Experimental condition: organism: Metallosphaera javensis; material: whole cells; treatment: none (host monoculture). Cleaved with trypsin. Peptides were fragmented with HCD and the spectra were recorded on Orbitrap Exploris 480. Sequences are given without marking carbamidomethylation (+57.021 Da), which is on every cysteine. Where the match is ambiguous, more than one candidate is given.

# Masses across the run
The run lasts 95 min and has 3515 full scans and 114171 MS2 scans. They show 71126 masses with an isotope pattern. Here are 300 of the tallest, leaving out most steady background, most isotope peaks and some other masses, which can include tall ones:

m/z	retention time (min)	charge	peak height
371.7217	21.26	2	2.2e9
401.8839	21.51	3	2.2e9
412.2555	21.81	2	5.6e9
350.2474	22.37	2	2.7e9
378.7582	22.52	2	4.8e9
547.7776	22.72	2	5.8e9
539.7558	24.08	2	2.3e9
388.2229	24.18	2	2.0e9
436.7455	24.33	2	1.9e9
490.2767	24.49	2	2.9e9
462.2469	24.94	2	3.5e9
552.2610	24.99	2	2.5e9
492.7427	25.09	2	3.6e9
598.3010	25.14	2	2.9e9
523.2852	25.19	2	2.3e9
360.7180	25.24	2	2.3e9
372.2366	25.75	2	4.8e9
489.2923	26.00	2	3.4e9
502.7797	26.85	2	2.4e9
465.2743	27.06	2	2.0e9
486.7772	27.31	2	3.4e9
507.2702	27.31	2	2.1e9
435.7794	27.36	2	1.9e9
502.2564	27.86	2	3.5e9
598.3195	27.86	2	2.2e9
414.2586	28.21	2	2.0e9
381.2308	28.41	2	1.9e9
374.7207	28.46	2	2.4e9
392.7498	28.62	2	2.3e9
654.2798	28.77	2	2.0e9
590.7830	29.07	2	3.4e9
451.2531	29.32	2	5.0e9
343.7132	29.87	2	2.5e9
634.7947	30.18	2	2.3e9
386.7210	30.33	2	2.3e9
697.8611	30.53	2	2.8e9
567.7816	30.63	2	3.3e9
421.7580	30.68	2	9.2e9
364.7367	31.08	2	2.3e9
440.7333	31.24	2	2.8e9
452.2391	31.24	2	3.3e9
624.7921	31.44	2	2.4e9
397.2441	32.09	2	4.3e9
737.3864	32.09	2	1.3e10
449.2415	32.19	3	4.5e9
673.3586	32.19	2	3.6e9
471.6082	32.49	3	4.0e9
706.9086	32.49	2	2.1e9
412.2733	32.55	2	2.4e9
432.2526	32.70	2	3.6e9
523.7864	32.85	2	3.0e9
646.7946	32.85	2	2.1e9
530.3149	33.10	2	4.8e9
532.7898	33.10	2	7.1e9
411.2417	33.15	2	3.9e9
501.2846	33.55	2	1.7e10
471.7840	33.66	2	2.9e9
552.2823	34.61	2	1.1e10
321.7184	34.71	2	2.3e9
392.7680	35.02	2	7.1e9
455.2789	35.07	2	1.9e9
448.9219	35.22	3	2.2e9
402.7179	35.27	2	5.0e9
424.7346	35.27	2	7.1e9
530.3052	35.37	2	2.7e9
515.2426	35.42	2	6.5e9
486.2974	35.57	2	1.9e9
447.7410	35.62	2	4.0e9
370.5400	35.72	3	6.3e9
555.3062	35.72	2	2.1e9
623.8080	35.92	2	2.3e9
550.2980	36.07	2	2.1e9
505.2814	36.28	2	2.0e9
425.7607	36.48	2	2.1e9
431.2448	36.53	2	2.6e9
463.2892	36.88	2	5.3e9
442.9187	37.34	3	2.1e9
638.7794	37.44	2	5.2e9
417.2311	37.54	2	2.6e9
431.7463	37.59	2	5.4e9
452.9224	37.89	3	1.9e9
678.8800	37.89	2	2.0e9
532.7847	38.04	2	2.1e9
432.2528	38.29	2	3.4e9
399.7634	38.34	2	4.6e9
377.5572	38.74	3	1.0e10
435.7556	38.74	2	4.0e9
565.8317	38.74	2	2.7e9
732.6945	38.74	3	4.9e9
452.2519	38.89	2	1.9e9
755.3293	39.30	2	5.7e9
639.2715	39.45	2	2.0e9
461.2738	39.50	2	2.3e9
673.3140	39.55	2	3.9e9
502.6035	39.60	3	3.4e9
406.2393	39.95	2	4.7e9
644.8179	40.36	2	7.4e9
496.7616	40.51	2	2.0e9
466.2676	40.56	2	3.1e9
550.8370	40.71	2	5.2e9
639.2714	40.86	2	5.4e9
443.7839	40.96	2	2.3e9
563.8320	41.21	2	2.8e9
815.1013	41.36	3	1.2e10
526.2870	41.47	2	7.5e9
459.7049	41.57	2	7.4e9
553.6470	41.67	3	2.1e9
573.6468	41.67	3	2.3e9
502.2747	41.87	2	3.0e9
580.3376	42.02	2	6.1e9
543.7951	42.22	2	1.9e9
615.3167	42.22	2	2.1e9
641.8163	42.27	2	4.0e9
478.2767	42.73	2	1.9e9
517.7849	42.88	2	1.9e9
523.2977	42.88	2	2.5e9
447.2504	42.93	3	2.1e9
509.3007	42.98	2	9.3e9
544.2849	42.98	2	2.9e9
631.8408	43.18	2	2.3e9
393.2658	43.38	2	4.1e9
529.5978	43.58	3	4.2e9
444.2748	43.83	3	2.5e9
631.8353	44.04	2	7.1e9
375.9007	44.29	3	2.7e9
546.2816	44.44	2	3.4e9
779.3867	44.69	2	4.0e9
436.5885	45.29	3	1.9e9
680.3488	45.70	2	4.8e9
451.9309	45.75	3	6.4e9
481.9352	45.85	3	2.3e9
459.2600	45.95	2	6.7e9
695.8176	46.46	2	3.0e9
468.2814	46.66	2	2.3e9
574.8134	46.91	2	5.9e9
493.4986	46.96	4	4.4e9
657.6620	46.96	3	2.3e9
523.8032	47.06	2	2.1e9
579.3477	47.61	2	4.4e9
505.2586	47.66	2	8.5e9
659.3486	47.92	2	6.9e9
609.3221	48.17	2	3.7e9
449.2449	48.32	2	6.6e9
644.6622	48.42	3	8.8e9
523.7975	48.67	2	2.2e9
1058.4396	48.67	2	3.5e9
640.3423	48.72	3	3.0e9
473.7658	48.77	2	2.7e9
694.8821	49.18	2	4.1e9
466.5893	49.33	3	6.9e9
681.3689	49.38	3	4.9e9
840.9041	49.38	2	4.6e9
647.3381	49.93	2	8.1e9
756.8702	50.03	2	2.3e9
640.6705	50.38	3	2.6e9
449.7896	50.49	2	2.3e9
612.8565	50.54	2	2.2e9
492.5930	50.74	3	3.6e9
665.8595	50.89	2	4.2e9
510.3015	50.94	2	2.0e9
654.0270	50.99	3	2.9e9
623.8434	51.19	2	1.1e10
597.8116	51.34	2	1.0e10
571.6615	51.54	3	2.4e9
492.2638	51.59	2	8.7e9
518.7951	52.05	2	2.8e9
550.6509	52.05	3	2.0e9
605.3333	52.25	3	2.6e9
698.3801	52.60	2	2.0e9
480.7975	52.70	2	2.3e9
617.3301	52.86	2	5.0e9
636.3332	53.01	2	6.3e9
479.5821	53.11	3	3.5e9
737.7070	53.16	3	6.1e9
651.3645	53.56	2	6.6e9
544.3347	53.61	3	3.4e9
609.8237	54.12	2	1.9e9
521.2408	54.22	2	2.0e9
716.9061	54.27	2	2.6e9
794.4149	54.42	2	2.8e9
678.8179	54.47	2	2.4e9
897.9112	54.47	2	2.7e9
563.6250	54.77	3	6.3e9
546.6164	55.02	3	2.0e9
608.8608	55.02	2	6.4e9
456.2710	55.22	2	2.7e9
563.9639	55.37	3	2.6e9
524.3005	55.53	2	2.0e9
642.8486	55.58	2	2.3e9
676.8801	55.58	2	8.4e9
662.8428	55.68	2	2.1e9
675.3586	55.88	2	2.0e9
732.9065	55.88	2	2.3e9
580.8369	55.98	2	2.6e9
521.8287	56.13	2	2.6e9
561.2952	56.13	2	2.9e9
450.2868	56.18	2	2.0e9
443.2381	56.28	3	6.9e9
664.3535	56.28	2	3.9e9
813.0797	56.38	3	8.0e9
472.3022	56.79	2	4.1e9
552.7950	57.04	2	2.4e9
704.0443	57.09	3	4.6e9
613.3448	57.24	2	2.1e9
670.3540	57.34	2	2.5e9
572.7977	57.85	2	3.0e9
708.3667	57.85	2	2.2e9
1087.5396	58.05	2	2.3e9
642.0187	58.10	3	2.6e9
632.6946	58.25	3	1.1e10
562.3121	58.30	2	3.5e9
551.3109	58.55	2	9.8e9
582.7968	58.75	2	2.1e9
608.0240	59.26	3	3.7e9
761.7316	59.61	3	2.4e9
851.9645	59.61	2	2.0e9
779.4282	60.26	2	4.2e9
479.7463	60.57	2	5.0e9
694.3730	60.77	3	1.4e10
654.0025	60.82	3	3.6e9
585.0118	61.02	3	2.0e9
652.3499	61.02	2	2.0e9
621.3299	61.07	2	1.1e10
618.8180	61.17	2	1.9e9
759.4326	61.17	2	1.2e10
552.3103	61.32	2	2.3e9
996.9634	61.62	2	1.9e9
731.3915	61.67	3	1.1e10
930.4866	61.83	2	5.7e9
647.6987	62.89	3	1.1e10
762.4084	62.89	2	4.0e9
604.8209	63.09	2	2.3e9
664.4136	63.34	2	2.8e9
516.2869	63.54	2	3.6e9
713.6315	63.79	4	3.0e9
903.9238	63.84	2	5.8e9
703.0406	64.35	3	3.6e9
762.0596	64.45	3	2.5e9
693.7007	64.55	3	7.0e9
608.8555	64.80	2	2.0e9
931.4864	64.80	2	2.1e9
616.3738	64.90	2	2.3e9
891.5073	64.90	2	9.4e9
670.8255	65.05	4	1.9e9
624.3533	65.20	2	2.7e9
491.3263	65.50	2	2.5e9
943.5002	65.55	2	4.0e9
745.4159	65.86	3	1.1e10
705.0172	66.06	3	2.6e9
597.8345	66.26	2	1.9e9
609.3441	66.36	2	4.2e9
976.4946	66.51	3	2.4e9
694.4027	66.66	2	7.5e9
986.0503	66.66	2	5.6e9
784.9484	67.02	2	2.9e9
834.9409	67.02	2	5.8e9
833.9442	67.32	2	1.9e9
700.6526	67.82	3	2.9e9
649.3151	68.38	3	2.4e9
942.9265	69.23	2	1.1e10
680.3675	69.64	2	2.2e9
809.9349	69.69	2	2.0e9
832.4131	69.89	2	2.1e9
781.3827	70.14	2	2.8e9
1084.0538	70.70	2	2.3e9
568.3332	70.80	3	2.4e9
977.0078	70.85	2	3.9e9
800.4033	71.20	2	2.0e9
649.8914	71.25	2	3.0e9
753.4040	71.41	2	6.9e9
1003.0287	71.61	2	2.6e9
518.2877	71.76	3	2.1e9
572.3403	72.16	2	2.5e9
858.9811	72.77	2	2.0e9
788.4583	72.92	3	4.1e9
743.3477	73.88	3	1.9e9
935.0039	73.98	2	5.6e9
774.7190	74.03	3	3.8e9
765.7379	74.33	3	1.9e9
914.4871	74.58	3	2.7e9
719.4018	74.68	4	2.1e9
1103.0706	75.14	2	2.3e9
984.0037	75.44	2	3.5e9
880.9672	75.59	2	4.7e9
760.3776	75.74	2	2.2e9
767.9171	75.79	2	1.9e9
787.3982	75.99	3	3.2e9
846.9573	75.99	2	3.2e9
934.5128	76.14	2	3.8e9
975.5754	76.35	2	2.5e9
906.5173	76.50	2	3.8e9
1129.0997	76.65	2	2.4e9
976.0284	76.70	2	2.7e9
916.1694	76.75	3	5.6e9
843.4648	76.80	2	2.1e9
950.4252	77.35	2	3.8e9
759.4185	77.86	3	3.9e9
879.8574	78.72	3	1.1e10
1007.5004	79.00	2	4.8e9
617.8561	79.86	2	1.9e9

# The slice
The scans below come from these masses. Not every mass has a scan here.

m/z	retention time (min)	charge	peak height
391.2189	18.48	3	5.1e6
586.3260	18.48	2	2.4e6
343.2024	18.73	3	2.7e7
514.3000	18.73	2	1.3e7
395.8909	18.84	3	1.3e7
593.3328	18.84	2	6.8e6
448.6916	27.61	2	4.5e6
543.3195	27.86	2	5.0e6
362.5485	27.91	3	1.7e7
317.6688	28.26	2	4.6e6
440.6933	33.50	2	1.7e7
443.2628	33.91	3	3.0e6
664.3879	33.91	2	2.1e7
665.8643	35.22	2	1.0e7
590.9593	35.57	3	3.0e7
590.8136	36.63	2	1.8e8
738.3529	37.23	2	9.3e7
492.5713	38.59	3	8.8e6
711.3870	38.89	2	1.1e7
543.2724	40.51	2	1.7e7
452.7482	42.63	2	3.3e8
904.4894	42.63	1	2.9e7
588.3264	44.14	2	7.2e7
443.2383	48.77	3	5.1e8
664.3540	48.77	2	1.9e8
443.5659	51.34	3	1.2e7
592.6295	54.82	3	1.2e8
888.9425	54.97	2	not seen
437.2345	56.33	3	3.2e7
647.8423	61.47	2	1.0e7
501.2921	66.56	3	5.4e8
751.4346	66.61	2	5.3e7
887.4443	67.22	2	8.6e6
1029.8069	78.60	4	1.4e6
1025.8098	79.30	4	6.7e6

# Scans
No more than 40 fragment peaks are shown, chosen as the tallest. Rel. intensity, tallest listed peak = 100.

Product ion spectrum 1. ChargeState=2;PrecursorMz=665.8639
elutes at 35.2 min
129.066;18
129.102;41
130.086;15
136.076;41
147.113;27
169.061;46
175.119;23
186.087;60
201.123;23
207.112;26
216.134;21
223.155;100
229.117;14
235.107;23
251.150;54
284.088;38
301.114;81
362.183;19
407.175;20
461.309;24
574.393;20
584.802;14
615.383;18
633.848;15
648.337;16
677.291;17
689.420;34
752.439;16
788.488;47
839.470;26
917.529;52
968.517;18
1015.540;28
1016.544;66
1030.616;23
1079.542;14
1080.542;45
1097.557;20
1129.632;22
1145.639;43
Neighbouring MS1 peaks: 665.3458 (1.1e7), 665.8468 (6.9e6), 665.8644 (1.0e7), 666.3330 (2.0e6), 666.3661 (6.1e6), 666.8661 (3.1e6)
Match: GQDLEVDISKVK, probability 99%
Fragment ions: y1-H2O 129.10, y1-NH3 130.09, y1 147.11, b2-NH3 169.06, b2 186.09, internal IS 201.12, internal SK 216.13, internal DL 229.12, b3-NH3 284.09, b3 301.11, y4 461.31, y5 574.39, y6 689.42, y7 788.49, y8 917.53, y9 1030.62, y10 1145.64

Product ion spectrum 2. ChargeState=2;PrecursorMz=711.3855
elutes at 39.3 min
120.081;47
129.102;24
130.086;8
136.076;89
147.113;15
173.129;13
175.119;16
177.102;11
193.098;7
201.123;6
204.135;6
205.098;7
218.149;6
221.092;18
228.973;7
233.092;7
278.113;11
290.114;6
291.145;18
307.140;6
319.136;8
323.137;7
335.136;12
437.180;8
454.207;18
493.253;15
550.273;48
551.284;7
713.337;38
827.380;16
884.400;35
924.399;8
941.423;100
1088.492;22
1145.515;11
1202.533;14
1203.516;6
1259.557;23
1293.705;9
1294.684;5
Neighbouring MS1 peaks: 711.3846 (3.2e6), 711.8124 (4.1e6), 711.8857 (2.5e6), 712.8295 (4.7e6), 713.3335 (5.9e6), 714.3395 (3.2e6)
Match: unknown

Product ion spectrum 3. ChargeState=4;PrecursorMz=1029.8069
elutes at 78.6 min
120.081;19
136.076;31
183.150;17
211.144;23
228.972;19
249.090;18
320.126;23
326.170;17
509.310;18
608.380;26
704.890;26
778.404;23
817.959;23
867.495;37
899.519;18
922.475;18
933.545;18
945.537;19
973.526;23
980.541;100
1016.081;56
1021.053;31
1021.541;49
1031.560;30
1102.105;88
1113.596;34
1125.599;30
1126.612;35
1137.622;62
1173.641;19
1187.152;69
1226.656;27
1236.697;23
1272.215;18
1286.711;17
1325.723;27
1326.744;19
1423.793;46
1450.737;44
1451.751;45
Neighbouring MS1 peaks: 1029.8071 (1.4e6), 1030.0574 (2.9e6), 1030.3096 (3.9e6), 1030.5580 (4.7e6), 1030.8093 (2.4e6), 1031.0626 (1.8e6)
Match: DVNTVLKDLDIVTM[Oxidation]AVVAPTTLMHVHLLDVTVS[Formyl]SPVTK, probability 15%; or DVNTVLKDLDIVTM[Oxidation]AVVAPTTLMHVHLLDVTVSS[Formyl]PVTK, probability 15%; or DVNTVLKDLDIVTM[Oxidation]AVVAPTTLMHVHLLDVTVSSPVT[Formyl]K, probability 5%; or DVNTVLKDLDIVTM[Oxidation]AVVAPTTLMHVHLLDVT[Formyl]VSSPVTK, probability 5%
Fragment ions, assuming the first: internal TM[Oxidation] 249.09, b13-H2O^2+ 704.89, b14-H2O^2+ 778.40, y9 945.54, b9-H2O 980.54, y20^2+ 1102.11, b10 1113.60, y21^2+ 1137.62, y11 1173.64, y22^2+ 1187.15, b11 1226.66, y23^2+ 1236.70, y24^2+ 1272.22, y12 1286.71, b12 1325.72, y13 1423.79

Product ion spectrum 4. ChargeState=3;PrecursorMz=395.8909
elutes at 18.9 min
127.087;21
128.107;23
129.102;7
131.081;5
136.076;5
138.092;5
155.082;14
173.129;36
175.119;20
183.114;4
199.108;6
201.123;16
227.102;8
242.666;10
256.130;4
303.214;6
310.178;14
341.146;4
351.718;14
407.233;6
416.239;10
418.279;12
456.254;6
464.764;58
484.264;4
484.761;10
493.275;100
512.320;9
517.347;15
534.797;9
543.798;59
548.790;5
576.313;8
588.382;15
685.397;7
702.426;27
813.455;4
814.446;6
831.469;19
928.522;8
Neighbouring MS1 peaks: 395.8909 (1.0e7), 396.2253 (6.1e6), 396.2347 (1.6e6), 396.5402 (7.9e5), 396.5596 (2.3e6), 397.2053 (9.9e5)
Match: VTGPENAVTK[Methyl]R, probability 65%
Fragment ions: internal GP-CO 127.09, internal GP 155.08, a2 173.13, y1 175.12, b2-H2O 183.11, internal PE-CO 199.11, b2 201.12, internal PE 227.10, internal TGP 256.13, y8^3+ 310.18, internal PEN 341.15, y6^2+ 351.72, y7-H2O^2+ 407.23, y7^2+ 416.24, y3 418.28, y8-NH3^2+ 456.25, y8^2+ 464.76, y9-NH3^2+ 484.76, y9^2+ 493.28, y4 517.35, y10-H2O^2+ 534.80, y10^2+ 543.80, y5 588.38, y6-NH3 685.40, y6 702.43, y7-H2O 813.46, y7-NH3 814.45, y7 831.47, y8 928.52

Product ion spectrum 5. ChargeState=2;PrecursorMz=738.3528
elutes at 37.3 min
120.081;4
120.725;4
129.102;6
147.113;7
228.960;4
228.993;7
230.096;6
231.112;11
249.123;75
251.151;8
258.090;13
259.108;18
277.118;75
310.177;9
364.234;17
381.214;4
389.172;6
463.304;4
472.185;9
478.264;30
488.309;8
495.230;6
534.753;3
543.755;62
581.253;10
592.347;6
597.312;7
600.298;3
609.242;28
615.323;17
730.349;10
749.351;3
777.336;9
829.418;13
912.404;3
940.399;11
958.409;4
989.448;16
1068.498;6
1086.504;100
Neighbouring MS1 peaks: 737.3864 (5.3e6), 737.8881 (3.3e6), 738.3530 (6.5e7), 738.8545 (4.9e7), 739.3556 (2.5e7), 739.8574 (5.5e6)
Match: EFIPCVDHPAYK, probability 99%
Fragment ions: F immonium 120.08, y1-H2O 129.10, y1 147.11, internal PC-CO 230.10, a2 249.12, internal PC 258.09, b2-H2O 259.11, b2 277.12, y2 310.18, y3 381.21, internal PCVD 472.19, y4 478.26, y8^2+ 495.23, y9-H2O^2+ 534.75, y9^2+ 543.76, y10^2+ 600.30, internal PCVDH 609.24, y5 615.32, y6 730.35, y7 829.42, y8 989.45, y9-H2O 1068.50, y9 1086.50

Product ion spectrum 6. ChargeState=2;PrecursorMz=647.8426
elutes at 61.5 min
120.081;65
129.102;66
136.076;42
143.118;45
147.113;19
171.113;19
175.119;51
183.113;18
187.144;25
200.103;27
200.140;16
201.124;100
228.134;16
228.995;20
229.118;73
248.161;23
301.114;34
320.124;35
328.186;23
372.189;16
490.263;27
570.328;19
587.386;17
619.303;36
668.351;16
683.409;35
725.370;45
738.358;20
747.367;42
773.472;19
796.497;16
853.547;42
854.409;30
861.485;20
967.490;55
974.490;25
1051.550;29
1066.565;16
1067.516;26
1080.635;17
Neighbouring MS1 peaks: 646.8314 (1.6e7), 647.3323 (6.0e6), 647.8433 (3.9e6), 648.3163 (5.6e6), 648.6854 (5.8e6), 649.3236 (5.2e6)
Match: DLVLEGHDQLR, probability 99%
Fragment ions: y1 175.12, a2 201.12, b2 229.12, b3 328.19, y5 668.35, y6 725.37, y7 854.41, y8 967.49, y9 1066.57

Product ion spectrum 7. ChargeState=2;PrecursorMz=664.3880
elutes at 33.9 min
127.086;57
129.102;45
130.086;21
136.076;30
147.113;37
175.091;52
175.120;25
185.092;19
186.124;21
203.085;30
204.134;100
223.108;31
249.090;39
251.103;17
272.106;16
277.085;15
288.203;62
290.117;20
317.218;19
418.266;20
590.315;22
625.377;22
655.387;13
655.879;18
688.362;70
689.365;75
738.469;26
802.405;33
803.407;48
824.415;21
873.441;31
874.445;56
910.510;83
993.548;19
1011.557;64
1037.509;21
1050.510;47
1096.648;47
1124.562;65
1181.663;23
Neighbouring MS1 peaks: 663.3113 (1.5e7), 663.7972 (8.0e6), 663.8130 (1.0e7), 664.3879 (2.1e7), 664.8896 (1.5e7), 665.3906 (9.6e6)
Match: RLINAGIGDTIGK, probability 99%
Fragment ions: y1-H2O 129.10, y1-NH3 130.09, y1 147.11, y2-H2O 186.12, y2 204.13, y3 317.22, y4 418.27, y6 590.32, b6 625.38, precursor-H2O^2+ 655.39, precursor-NH3^2+ 655.88, b7 738.47, b9 910.51, b10-H2O 993.55, b10 1011.56, b12 1181.66
Further peaks fit a co-eluting peptide: AMSYANPTSDIR, charge 2, m/z 663.31; its peaks: y1 175.12, b2 203.09, y2 288.20, b3 290.12, y6 688.36, y7 802.41, y8 873.44

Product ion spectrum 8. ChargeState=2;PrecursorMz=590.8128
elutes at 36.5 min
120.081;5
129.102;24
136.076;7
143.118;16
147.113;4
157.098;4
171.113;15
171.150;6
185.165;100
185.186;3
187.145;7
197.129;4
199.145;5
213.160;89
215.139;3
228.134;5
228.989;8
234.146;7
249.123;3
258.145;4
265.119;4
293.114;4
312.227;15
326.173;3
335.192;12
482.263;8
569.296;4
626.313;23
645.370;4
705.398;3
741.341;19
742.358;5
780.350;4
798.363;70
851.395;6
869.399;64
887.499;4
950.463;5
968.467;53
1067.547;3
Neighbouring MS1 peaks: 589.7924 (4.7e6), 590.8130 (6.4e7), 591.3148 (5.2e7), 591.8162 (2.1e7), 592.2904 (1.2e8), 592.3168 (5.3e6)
Match: LVVAGN[Deamidated]GSFTSK, probability 99%
Fragment ions: F immonium 120.08, y1-H2O 129.10, internal VA-CO 143.12, y1 147.11, internal VA 171.11, internal VV-CO 171.15, a2 185.17, internal VV 199.15, b2 213.16, internal VAG 228.13, y2 234.15, internal FT 249.12, b3 312.23, y3 335.19, y4 482.26, y5 569.30, y6 626.31, y7 741.34, y8-H2O 780.35, y8 798.36, y9-H2O 851.40, y9 869.40, y10-H2O 950.46, y10 968.47, y11 1067.55

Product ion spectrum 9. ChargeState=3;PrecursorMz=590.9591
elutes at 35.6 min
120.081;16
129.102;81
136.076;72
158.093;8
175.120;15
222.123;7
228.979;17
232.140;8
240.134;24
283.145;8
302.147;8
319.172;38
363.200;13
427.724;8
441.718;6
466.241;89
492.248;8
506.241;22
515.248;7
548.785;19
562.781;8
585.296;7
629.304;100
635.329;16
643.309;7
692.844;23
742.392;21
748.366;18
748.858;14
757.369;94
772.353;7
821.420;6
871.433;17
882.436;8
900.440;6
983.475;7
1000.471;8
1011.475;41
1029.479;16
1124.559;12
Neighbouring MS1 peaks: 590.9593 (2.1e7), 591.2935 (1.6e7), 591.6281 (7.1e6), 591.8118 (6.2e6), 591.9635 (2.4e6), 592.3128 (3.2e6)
Match: EKEDK[Formyl]IEEIYFSGR, probability 35%
Fragment ions: F immonium 120.08, Y immonium 136.08, y1-NH3 158.09, y1 175.12, y2 232.14, b2-H2O 240.13, y3-NH3 302.15, y3 319.17, b7-H2O^2+ 441.72, y4 466.24, b8-H2O^2+ 506.24, b8^2+ 515.25, b9-H2O^2+ 562.78, y5 629.30, y10^2+ 635.33, y11^2+ 692.84, y6 742.39, y12-H2O^2+ 748.37, y12-NH3^2+ 748.86, y12^2+ 757.37, y13^2+ 821.42, y7 871.43, b7-H2O 882.44, b7 900.44, y8 1000.47, b8-H2O 1011.48, b8 1029.48, b9-H2O 1124.56

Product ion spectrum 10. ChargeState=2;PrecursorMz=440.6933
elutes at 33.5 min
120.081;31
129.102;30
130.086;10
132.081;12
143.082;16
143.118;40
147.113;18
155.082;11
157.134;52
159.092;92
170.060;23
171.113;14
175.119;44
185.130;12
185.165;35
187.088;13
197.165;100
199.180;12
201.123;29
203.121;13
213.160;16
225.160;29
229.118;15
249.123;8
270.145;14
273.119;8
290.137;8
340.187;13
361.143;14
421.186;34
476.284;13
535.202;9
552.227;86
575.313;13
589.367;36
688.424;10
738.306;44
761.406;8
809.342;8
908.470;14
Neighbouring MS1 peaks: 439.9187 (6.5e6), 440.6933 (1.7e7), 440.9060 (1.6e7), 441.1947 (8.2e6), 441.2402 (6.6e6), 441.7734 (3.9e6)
Match: AAWMMDR, probability 99%
Fragment ions: b2 143.08, W immonium 159.09, y1 175.12, y2-NH3 273.12, y5-NH3^2+ 361.14, y3 421.19, y4-NH3 535.20, y4 552.23, y5 738.31, y6 809.34

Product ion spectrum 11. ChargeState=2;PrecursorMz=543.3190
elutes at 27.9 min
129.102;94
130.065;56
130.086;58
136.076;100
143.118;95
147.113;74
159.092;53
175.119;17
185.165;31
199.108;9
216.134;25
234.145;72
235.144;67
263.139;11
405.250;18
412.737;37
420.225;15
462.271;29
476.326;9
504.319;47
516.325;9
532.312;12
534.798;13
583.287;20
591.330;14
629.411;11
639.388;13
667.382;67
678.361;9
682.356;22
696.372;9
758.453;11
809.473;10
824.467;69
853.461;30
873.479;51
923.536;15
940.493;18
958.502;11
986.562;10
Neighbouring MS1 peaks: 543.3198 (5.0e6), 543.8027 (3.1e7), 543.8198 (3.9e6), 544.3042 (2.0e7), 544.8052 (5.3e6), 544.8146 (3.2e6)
Match: no peptide assigned

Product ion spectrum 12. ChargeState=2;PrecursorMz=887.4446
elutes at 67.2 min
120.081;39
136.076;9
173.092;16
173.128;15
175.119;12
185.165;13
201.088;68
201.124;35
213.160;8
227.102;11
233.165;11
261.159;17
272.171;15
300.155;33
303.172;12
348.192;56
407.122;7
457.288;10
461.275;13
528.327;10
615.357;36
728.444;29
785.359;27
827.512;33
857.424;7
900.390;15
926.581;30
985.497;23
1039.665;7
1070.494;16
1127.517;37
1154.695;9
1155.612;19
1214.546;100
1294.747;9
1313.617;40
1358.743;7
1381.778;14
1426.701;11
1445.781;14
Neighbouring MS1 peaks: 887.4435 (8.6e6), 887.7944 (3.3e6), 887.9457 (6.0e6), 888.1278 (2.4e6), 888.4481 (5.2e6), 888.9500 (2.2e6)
Match: SLFLVSGGLDSTAGMYR, probability 99%
Fragment ions: F immonium 120.08, Y immonium 136.08, internal TA 173.09, a2 173.13, y1 175.12, internal LV-CO 185.17, b2 201.12, internal LV 213.16, internal LF-CO 233.17, internal LF 261.16, b3 348.19, b4 461.28, y7 785.36, y8 900.39, y10 1070.49, y11 1127.52, y12 1214.55, y13 1313.62, y14 1426.70

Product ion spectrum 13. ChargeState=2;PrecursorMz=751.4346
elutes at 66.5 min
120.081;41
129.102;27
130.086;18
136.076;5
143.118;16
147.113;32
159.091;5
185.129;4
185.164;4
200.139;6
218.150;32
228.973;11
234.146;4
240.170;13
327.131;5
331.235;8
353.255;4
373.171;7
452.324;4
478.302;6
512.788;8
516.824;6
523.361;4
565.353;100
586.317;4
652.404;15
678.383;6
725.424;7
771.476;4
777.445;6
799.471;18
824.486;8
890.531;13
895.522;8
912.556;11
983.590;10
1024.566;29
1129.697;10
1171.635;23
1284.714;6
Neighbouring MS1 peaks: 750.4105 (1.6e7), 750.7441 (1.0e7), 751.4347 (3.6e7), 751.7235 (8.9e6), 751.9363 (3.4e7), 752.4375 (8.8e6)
Match: SGLDPK[Methyl]LVAEFLAK, probability 90%
Fragment ions: F immonium 120.08, y1-H2O 129.10, y1-NH3 130.09, y1 147.11, internal LA 185.13, y2-H2O 200.14, y2 218.15, internal PK[Methyl] 240.17, y3 331.24, internal PK[Methyl]L 353.26, b4 373.17, internal PK[Methyl]LV 452.32, y4 478.30, b10^2+ 512.79, y9^2+ 516.82, internal PK[Methyl]LVA 523.36, y10^2+ 565.35, b11^2+ 586.32, internal PK[Methyl]LVAE 652.40, y6 678.38, b7 725.42, y7 777.45, b8 824.49, y8 890.53, b9 895.52, b10 1024.57, y10 1129.70, b11 1171.64, b12 1284.71

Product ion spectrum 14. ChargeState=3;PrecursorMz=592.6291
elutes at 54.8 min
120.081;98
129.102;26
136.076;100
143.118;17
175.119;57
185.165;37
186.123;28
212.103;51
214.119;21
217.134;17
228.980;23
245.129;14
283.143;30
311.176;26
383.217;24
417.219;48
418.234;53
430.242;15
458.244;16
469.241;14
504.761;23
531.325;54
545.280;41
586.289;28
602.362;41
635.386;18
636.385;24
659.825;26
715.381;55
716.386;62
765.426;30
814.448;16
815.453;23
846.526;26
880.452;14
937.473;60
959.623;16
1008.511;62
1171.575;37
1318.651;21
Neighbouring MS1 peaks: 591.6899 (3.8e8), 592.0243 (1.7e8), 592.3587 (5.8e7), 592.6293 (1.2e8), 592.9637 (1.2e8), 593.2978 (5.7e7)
Match: FPNVFYAGDYAIKDR, probability 99%
Fragment ions: F immonium 120.08, Y immonium 136.08, y1 175.12, internal NV-CO 186.12, internal PN 212.10, internal NV 214.12, a2 217.13, b2 245.13, y6^2+ 383.22, a4 430.24, b4 458.24, y8^2+ 469.24, y9^2+ 504.76, y4 531.33, y10^2+ 586.29, y5 602.36, y11^2+ 659.83, y6 765.43, y7 880.45, y8 937.47, y9 1008.51, y10 1171.58, y11 1318.65
Further peaks fit a co-eluting peptide: VIAIHTPLLVGLQGGQR, charge 3, m/z 591.36; its peaks: y4 417.22, y5 545.28, b6 635.39, y7 715.38, y8 814.45

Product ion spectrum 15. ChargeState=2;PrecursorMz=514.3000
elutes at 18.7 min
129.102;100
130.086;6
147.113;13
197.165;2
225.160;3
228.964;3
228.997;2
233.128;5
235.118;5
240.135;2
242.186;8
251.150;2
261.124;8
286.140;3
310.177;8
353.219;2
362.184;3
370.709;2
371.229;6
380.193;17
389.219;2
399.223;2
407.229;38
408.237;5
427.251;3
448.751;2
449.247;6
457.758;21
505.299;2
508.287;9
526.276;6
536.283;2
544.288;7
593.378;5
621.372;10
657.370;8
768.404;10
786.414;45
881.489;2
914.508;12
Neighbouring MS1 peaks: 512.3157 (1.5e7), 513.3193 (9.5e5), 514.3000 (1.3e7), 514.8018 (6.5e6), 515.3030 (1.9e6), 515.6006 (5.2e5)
Match: LKELHPYK, probability 99%
Fragment ions: y1-H2O 129.10, y1-NH3 130.09, y1 147.11, b2-NH3 225.16, internal PY-CO 233.13, internal HP 235.12, b2 242.19, internal LH 251.15, internal PY 261.12, y2 310.18, b3-H2O 353.22, internal ELH-H2O 362.18, b3 371.23, internal ELH 380.19, y3-H2O 389.22, y3 407.23, y7-H2O^2+ 448.75, y7-NH3^2+ 449.25, y7^2+ 457.76, precursor-H2O^2+ 505.30, internal KELH 508.29, y4-H2O 526.28, y4 544.29, a5 593.38, b5 621.37, y5 657.37, y6-H2O 768.40, y6 786.41, b7 881.49, y7 914.51

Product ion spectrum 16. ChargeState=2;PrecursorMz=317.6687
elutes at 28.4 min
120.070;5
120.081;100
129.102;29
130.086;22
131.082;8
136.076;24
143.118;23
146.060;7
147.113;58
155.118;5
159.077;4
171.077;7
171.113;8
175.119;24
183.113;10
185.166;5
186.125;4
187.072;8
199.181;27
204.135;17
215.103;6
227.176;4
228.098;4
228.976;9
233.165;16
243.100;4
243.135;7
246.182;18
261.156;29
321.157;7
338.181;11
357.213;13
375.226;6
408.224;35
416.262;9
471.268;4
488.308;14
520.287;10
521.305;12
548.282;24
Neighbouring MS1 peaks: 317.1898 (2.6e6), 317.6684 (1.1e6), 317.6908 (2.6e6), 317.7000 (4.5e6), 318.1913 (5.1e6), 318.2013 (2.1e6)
Match: no reliable match

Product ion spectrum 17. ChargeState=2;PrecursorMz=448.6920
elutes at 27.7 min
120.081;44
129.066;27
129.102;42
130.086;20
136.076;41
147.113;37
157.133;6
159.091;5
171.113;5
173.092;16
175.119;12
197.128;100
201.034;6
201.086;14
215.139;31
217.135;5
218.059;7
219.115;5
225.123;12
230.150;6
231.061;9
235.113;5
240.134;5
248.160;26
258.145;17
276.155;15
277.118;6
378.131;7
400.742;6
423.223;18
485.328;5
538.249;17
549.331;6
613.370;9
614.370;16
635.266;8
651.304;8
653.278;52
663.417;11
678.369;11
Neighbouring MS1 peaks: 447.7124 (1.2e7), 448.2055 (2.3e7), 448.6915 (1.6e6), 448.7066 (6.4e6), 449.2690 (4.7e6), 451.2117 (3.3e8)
Match: AAWM[Oxidation]MDR, probability 35%; or AAWMM[Oxidation]DR, probability 25%
Fragment ions, assuming the first: W immonium 159.09, y1 175.12

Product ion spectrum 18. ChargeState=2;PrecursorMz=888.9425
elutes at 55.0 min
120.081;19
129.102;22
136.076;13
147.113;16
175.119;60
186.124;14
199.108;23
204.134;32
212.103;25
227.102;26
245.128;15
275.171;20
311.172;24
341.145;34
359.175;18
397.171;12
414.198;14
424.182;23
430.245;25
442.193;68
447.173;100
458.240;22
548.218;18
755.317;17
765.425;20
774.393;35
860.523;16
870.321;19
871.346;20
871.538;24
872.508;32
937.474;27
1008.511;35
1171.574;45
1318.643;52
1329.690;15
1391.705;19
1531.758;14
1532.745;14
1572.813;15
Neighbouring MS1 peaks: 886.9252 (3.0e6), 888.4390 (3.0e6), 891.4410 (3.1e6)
Match: FPNVFYAGDYAIKDR isolated at M+1, probability 99%
Fragment ions: F immonium 120.08, Y immonium 136.08, y1 175.12, b2 245.13, internal PNV 311.17, b3 359.18, a4 430.25, b4 458.24, y6 765.43, y8 937.47, y9 1008.51, y10 1171.57, y11 1318.64, y13 1531.76

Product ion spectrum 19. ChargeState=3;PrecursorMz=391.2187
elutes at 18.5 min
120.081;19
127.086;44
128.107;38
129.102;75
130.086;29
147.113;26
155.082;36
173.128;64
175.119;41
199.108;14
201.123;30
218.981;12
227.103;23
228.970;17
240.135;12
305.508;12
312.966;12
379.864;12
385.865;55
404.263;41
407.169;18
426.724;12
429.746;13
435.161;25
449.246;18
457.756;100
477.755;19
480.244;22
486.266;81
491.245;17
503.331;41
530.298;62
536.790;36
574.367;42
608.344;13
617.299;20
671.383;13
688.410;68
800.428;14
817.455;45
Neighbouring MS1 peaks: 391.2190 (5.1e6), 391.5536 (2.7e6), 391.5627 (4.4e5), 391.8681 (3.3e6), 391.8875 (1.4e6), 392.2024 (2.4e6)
Match: VTGPENAVTKR, probability 99%
Fragment ions: internal GP-CO 127.09, internal GP 155.08, a2 173.13, y1 175.12, internal PE-CO 199.11, b2 201.12, internal PE 227.10, b3-H2O 240.14, y8^3+ 305.51, y3 404.26, y8-NH3^2+ 449.25, y8^2+ 457.76, y9-NH3^2+ 477.76, y9^2+ 486.27, y4 503.33, y10^2+ 536.79, y5 574.37, y6-NH3 671.38, y6 688.41, y7-NH3 800.43, y7 817.46

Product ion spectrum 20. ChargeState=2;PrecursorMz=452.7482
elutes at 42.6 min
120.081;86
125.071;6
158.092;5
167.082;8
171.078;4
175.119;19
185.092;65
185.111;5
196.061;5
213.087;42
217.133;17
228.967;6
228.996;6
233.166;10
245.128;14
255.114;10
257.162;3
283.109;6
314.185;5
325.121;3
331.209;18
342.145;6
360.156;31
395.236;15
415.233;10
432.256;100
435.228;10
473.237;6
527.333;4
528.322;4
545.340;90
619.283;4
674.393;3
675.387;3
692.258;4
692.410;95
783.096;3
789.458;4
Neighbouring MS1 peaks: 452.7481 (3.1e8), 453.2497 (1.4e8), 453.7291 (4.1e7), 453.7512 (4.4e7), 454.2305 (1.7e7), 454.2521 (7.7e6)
Match: DPFLTGVR, probability 99%
Fragment ions: F immonium 120.08, y1-NH3 158.09, y1 175.12, a2 185.09, b2 213.09, internal PF-CO 217.13, internal PF 245.13, y2-NH3 257.16, y3-NH3 314.19, y3 331.21, b3-H2O 342.15, b3 360.16, y7^2+ 395.24, y4-NH3 415.23, y4 432.26, b4 473.24, y5-H2O 527.33, y5 545.34, y6-H2O 674.39, y6-NH3 675.39, y6 692.41, y7 789.46

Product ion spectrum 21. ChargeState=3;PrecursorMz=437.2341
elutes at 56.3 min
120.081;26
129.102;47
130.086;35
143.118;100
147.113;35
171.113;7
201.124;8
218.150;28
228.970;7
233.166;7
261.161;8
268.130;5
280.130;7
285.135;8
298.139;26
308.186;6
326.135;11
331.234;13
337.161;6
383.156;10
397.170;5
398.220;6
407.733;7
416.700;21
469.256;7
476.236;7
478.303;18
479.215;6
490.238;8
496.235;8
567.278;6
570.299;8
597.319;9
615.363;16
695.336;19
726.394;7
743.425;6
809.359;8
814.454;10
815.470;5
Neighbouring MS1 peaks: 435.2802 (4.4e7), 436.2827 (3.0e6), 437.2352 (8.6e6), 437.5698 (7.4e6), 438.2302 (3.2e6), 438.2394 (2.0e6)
Match: GID[Dehydrated]DIAQHFLAK, probability 65%; or GIDD[Dehydrated]IAQHFLAK, probability 25%
Fragment ions, assuming the first: F immonium 120.08, y1-H2O 129.10, y1-NH3 130.09, a2 143.12, y1 147.11, b2 171.11, y2-NH3 201.12, y2 218.15, internal FL-CO 233.17, internal FL 261.16, b3 268.13, internal HF 285.14, y5^2+ 308.19, internal ID[Dehydrated]D 326.14, y3 331.23, internal AQH 337.16, b4 383.16, internal D[Dehydrated]DIA 397.17, internal HFL 398.22, y7^2+ 407.73, b8^2+ 416.70, internal HFLA 469.26, y4 478.30, b9^2+ 490.24, b5 496.24, b6 567.28, y10^2+ 570.30, y5 615.36, b7 695.34, y6-NH3 726.39, y6 743.43, y7 814.45

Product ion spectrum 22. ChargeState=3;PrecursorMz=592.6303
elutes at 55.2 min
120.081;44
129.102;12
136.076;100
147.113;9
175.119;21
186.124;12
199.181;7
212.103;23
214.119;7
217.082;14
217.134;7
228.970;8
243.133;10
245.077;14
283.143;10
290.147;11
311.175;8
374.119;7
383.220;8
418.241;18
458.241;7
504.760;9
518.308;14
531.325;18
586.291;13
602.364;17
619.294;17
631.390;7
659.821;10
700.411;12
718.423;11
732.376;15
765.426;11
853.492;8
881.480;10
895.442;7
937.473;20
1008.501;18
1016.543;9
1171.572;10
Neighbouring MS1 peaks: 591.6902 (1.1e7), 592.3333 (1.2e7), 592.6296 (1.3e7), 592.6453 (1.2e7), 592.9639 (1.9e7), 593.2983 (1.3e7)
Same precursor as scan 14 and at about the same time. Shared peaks include that scan's y5, y6, y6^2+, y8, y9^2+, y10, y10^2+ and y11^2+.
Match: FPNVFYAGDYAIKDR, probability 99%
Fragment ions: F immonium 120.08, Y immonium 136.08, y1 175.12, internal NV-CO 186.12, internal PN 212.10, internal NV 214.12, a2 217.13, y2 290.15, y6^2+ 383.22, y3 418.24, b4 458.24, y9^2+ 504.76, y4 531.33, y10^2+ 586.29, y5 602.36, y11^2+ 659.82, y6 765.43, y8 937.47, y10 1171.57

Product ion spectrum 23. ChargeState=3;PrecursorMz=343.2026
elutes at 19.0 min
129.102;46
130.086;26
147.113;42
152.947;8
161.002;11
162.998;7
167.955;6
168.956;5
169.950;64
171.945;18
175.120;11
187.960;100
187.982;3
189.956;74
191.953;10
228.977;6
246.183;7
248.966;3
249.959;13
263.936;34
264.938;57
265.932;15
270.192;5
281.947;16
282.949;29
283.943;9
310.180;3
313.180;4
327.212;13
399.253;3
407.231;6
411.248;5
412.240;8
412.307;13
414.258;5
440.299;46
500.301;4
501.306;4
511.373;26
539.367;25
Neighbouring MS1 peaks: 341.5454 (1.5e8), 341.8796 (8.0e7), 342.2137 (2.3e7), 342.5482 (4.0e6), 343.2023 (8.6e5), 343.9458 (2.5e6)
Same neutral mass as scan 15, in a different charge state and at about the same time. Recurring here: that scan's y1, y2 and y3.
Match: LKELHPYK, probability 85%
Fragment ions: y1-H2O 129.10, y1-NH3 130.09, y1 147.11, y2 310.18, y3 407.23

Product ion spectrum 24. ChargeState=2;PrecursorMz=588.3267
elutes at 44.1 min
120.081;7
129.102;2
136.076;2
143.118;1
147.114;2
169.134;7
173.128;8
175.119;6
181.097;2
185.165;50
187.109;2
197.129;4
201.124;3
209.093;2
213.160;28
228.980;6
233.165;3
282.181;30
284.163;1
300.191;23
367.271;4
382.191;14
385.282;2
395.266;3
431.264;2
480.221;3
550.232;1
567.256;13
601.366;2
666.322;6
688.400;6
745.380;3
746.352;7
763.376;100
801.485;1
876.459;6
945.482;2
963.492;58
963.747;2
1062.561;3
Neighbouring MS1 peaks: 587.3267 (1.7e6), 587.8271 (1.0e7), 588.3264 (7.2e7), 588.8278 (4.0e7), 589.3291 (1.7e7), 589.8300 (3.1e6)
Match: EPFISAVGQVK isolated at M+1, probability 85%
Fragment ions: F immonium 120.08, y1-H2O 129.10, y1 147.11, b2-H2O 209.09, y4 431.26, y6 601.37, y7 688.40, y8 801.49

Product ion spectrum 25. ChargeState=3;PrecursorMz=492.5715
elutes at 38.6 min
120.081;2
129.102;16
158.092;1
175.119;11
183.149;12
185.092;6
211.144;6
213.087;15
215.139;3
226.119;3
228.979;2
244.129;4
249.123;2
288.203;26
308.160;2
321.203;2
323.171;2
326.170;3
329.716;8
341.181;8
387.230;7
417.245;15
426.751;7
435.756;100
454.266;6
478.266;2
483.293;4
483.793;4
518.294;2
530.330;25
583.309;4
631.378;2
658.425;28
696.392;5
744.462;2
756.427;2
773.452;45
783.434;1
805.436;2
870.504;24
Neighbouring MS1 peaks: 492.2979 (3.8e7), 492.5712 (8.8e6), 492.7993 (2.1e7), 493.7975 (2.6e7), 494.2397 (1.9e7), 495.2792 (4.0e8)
Match: EFIPCVDHPAYK, probability 60%
Fragment ions: F immonium 120.08, y1-H2O 129.10, a2 249.12, y5^2+ 308.16, y4 478.27

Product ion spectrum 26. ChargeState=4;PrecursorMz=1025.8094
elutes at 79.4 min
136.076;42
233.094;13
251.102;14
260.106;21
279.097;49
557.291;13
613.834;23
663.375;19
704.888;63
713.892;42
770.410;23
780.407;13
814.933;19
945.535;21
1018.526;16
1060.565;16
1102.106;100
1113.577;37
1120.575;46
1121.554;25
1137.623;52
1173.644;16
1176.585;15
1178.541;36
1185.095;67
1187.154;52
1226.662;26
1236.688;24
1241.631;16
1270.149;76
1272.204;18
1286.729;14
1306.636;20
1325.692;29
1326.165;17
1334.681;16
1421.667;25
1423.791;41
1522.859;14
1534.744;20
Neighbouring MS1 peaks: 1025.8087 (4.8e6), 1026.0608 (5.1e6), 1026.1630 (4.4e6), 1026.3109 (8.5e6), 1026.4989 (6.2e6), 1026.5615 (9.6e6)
Match: DVNTVLKDLDIVTMAVVAPTTLMHVHLLDVTVS[Formyl]SPVTK, probability 15%; or DVNTVLKDLDIVTMAVVAPTTLMHVHLLDVTVSS[Formyl]PVTK, probability 15%; or DVNTVLKDLDIVTMAVVAPTTLMHVHLLDVT[Formyl]VSSPVTK, probability 5%; or DVNTVLKDLDIVTMAVVAPTTLMHVHLLDVTVSSPVT[Formyl]K, probability 5%
Fragment ions, assuming the first: b10^2+ 557.29, b11^2+ 613.83, b12^2+ 663.38, b13-H2O^2+ 704.89, b13^2+ 713.89, b14-H2O^2+ 770.41, b15^2+ 814.93, y9 945.54, y10 1060.57, y20^2+ 1102.11, b10 1113.58, y21^2+ 1137.62, y11 1173.64, y22^2+ 1187.15, b11 1226.66, y23^2+ 1236.69, y24^2+ 1272.20, y12 1286.73, y13 1423.79, y14 1522.86

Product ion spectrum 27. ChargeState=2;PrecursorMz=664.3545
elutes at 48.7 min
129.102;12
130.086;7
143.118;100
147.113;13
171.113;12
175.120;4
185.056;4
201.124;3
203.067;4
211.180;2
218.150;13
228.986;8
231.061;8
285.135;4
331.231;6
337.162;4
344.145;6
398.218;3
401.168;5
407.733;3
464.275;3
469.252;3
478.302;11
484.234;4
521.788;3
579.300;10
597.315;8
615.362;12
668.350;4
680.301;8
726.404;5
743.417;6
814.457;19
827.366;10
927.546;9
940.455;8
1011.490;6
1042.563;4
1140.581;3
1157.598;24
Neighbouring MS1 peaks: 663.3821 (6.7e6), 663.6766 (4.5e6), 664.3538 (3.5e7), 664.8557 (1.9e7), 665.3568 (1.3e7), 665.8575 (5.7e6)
Match: GIDDIAQHFLAK, probability 99%
Fragment ions: y1-H2O 129.10, y1-NH3 130.09, a2 143.12, y1 147.11, b2 171.11, y2-NH3 201.12, internal DD-CO 203.07, y2 218.15, internal DD 231.06, internal HF 285.14, y3 331.23, internal AQH 337.16, internal IDD 344.15, internal HFL 398.22, b4 401.17, y7^2+ 407.73, y8^2+ 464.28, y4 478.30, internal AQHF 484.23, y9^2+ 521.79, y10^2+ 579.30, y5 615.36, y6 743.42, y7 814.46, y8 927.55, y9 1042.56, y10 1157.60

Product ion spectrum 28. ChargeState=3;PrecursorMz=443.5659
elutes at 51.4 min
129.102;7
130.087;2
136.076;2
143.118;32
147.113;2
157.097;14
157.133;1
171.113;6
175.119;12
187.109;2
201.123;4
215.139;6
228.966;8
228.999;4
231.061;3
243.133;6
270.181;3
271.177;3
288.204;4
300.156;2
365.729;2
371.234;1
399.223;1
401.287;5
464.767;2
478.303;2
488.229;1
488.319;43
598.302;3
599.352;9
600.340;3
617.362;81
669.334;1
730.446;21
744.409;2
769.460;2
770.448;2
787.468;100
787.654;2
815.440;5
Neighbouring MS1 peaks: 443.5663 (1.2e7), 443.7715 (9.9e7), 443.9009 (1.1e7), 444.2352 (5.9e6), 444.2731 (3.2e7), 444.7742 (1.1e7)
Relative to scan 27, the neutral mass is about 0.98 Da heavier. Recurring here: scan 27's b2, y1 and y4. Moved by the same mass, divided by the ion's charge: scan 27's y6 to 744.41, y7 to 815.44, y8^2+ to 464.77.
Match: GIDDIAQ[Deamidated]HFLAK, probability 85%
Fragment ions: y1-H2O 129.10, y1-NH3 130.09, a2 143.12, y1 147.11, b2 171.11, y2-NH3 201.12, y8^2+ 464.77, y4 478.30, y6 744.41, y7 815.44

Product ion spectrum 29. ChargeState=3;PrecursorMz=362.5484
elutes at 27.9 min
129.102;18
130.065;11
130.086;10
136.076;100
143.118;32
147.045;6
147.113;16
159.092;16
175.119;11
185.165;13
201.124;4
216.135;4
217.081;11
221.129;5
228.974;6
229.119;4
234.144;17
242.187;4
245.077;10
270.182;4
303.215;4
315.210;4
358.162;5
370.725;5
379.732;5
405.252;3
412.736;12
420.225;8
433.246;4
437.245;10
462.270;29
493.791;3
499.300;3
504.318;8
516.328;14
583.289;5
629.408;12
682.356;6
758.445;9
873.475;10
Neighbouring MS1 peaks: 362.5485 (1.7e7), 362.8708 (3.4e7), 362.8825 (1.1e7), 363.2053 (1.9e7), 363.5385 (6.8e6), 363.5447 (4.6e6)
Match: no confident match

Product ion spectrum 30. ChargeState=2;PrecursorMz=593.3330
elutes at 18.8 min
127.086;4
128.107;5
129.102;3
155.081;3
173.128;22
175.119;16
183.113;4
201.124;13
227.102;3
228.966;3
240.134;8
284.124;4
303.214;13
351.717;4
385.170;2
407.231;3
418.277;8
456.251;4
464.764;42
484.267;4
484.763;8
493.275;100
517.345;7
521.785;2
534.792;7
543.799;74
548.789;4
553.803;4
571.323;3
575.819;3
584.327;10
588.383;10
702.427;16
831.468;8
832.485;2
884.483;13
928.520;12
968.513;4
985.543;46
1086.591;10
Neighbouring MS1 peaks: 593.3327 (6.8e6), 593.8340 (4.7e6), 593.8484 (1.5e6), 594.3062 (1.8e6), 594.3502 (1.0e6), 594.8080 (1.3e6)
Relative to scan 19, this peptide measures about 14.02 Da heavier. Shared peaks include that scan's b2 and y1. Shifted by that mass: that scan's y3 to 418.28, y4 to 517.35, y5 to 588.38, y6 to 702.43, y7 to 831.47.
Match: VTGPENAVTK[Methyl]R, probability 75%
Fragment ions: internal GP-CO 127.09, internal GP 155.08, a2 173.13, y1 175.12, b2-H2O 183.11, b2 201.12, internal PE 227.10, b3-H2O 240.13, internal GPE 284.12, y6^2+ 351.72, internal TGPE 385.17, y7-H2O^2+ 407.23, y3 418.28, y8-NH3^2+ 456.25, y8^2+ 464.76, y9-H2O^2+ 484.27, y9-NH3^2+ 484.76, y9^2+ 493.28, y4 517.35, y10-H2O^2+ 534.79, y10^2+ 543.80, precursor-H2O^2+ 584.33, y5 588.38, y6 702.43, y7 831.47, y8 928.52, y9-NH3 968.51, y9 985.54, y10 1086.59

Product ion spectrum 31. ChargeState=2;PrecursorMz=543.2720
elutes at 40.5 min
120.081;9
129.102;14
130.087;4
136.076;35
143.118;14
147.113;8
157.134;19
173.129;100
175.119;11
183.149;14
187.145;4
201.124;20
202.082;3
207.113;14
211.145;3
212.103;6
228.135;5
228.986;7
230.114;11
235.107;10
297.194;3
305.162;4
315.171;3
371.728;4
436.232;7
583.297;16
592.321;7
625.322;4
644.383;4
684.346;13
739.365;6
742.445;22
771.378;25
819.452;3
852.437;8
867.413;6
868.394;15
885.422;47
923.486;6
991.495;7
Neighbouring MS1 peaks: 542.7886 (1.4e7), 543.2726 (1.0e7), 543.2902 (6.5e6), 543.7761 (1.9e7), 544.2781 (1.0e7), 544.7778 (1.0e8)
Match: SINSTFNFR, probability 99%
Fragment ions: F immonium 120.08, a2 173.13, y1 175.12, b2 201.12, internal NS 202.08, internal IN 228.14, y2-NH3 305.16, y3 436.23, y4 583.30, y5 684.35, y6 771.38, y7-H2O 867.41, y7-NH3 868.39, y7 885.42

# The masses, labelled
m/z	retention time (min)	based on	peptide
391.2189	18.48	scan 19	VTGPENAVTKR
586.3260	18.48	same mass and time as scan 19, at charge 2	VTGPENAVTKR
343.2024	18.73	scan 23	LKELHPYK
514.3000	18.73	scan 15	LKELHPYK
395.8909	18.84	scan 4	VTGPENAVTK[Methyl]R (uncertain)
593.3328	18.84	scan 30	VTGPENAVTK[Methyl]R (uncertain)
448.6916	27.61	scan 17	AAWM[Oxidation]MDR (only a guess)
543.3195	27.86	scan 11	no label
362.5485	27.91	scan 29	no label
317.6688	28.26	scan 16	no label
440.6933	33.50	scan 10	AAWMMDR
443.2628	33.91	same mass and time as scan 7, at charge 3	RLINAGIGDTIGK
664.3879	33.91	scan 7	RLINAGIGDTIGK
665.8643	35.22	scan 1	GQDLEVDISKVK
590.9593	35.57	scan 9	EKEDK[Formyl]IEEIYFSGR (only a guess)
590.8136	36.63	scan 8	LVVAGN[Deamidated]GSFTSK
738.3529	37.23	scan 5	EFIPCVDHPAYK
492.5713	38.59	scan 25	EFIPCVDHPAYK (uncertain)
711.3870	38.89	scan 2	no label
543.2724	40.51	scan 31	SINSTFNFR
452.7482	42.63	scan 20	DPFLTGVR
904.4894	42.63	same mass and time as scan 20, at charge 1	DPFLTGVR
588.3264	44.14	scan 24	EPFISAVGQVK isolated at M+1
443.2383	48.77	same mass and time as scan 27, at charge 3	GIDDIAQHFLAK
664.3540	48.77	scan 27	GIDDIAQHFLAK
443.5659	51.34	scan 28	GIDDIAQ[Deamidated]HFLAK
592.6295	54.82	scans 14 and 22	FPNVFYAGDYAIKDR
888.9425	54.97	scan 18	FPNVFYAGDYAIKDR isolated at M+1
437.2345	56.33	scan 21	GID[Dehydrated]DIAQHFLAK (site uncertain)
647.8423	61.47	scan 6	DLVLEGHDQLR
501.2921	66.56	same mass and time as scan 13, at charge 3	SGLDPK[Methyl]LVAEFLAK
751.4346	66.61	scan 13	SGLDPK[Methyl]LVAEFLAK
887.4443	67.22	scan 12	SLFLVSGGLDSTAGMYR
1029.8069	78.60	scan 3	DVNTVLKDLDIVTM[Oxidation]AVVAPTTLMHVHLLDVTVS[Formyl]SPVTK (only a guess)
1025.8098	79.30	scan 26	DVNTVLKDLDIVTMAVVAPTTLMHVHLLDVTVS[Formyl]SPVTK (only a guess)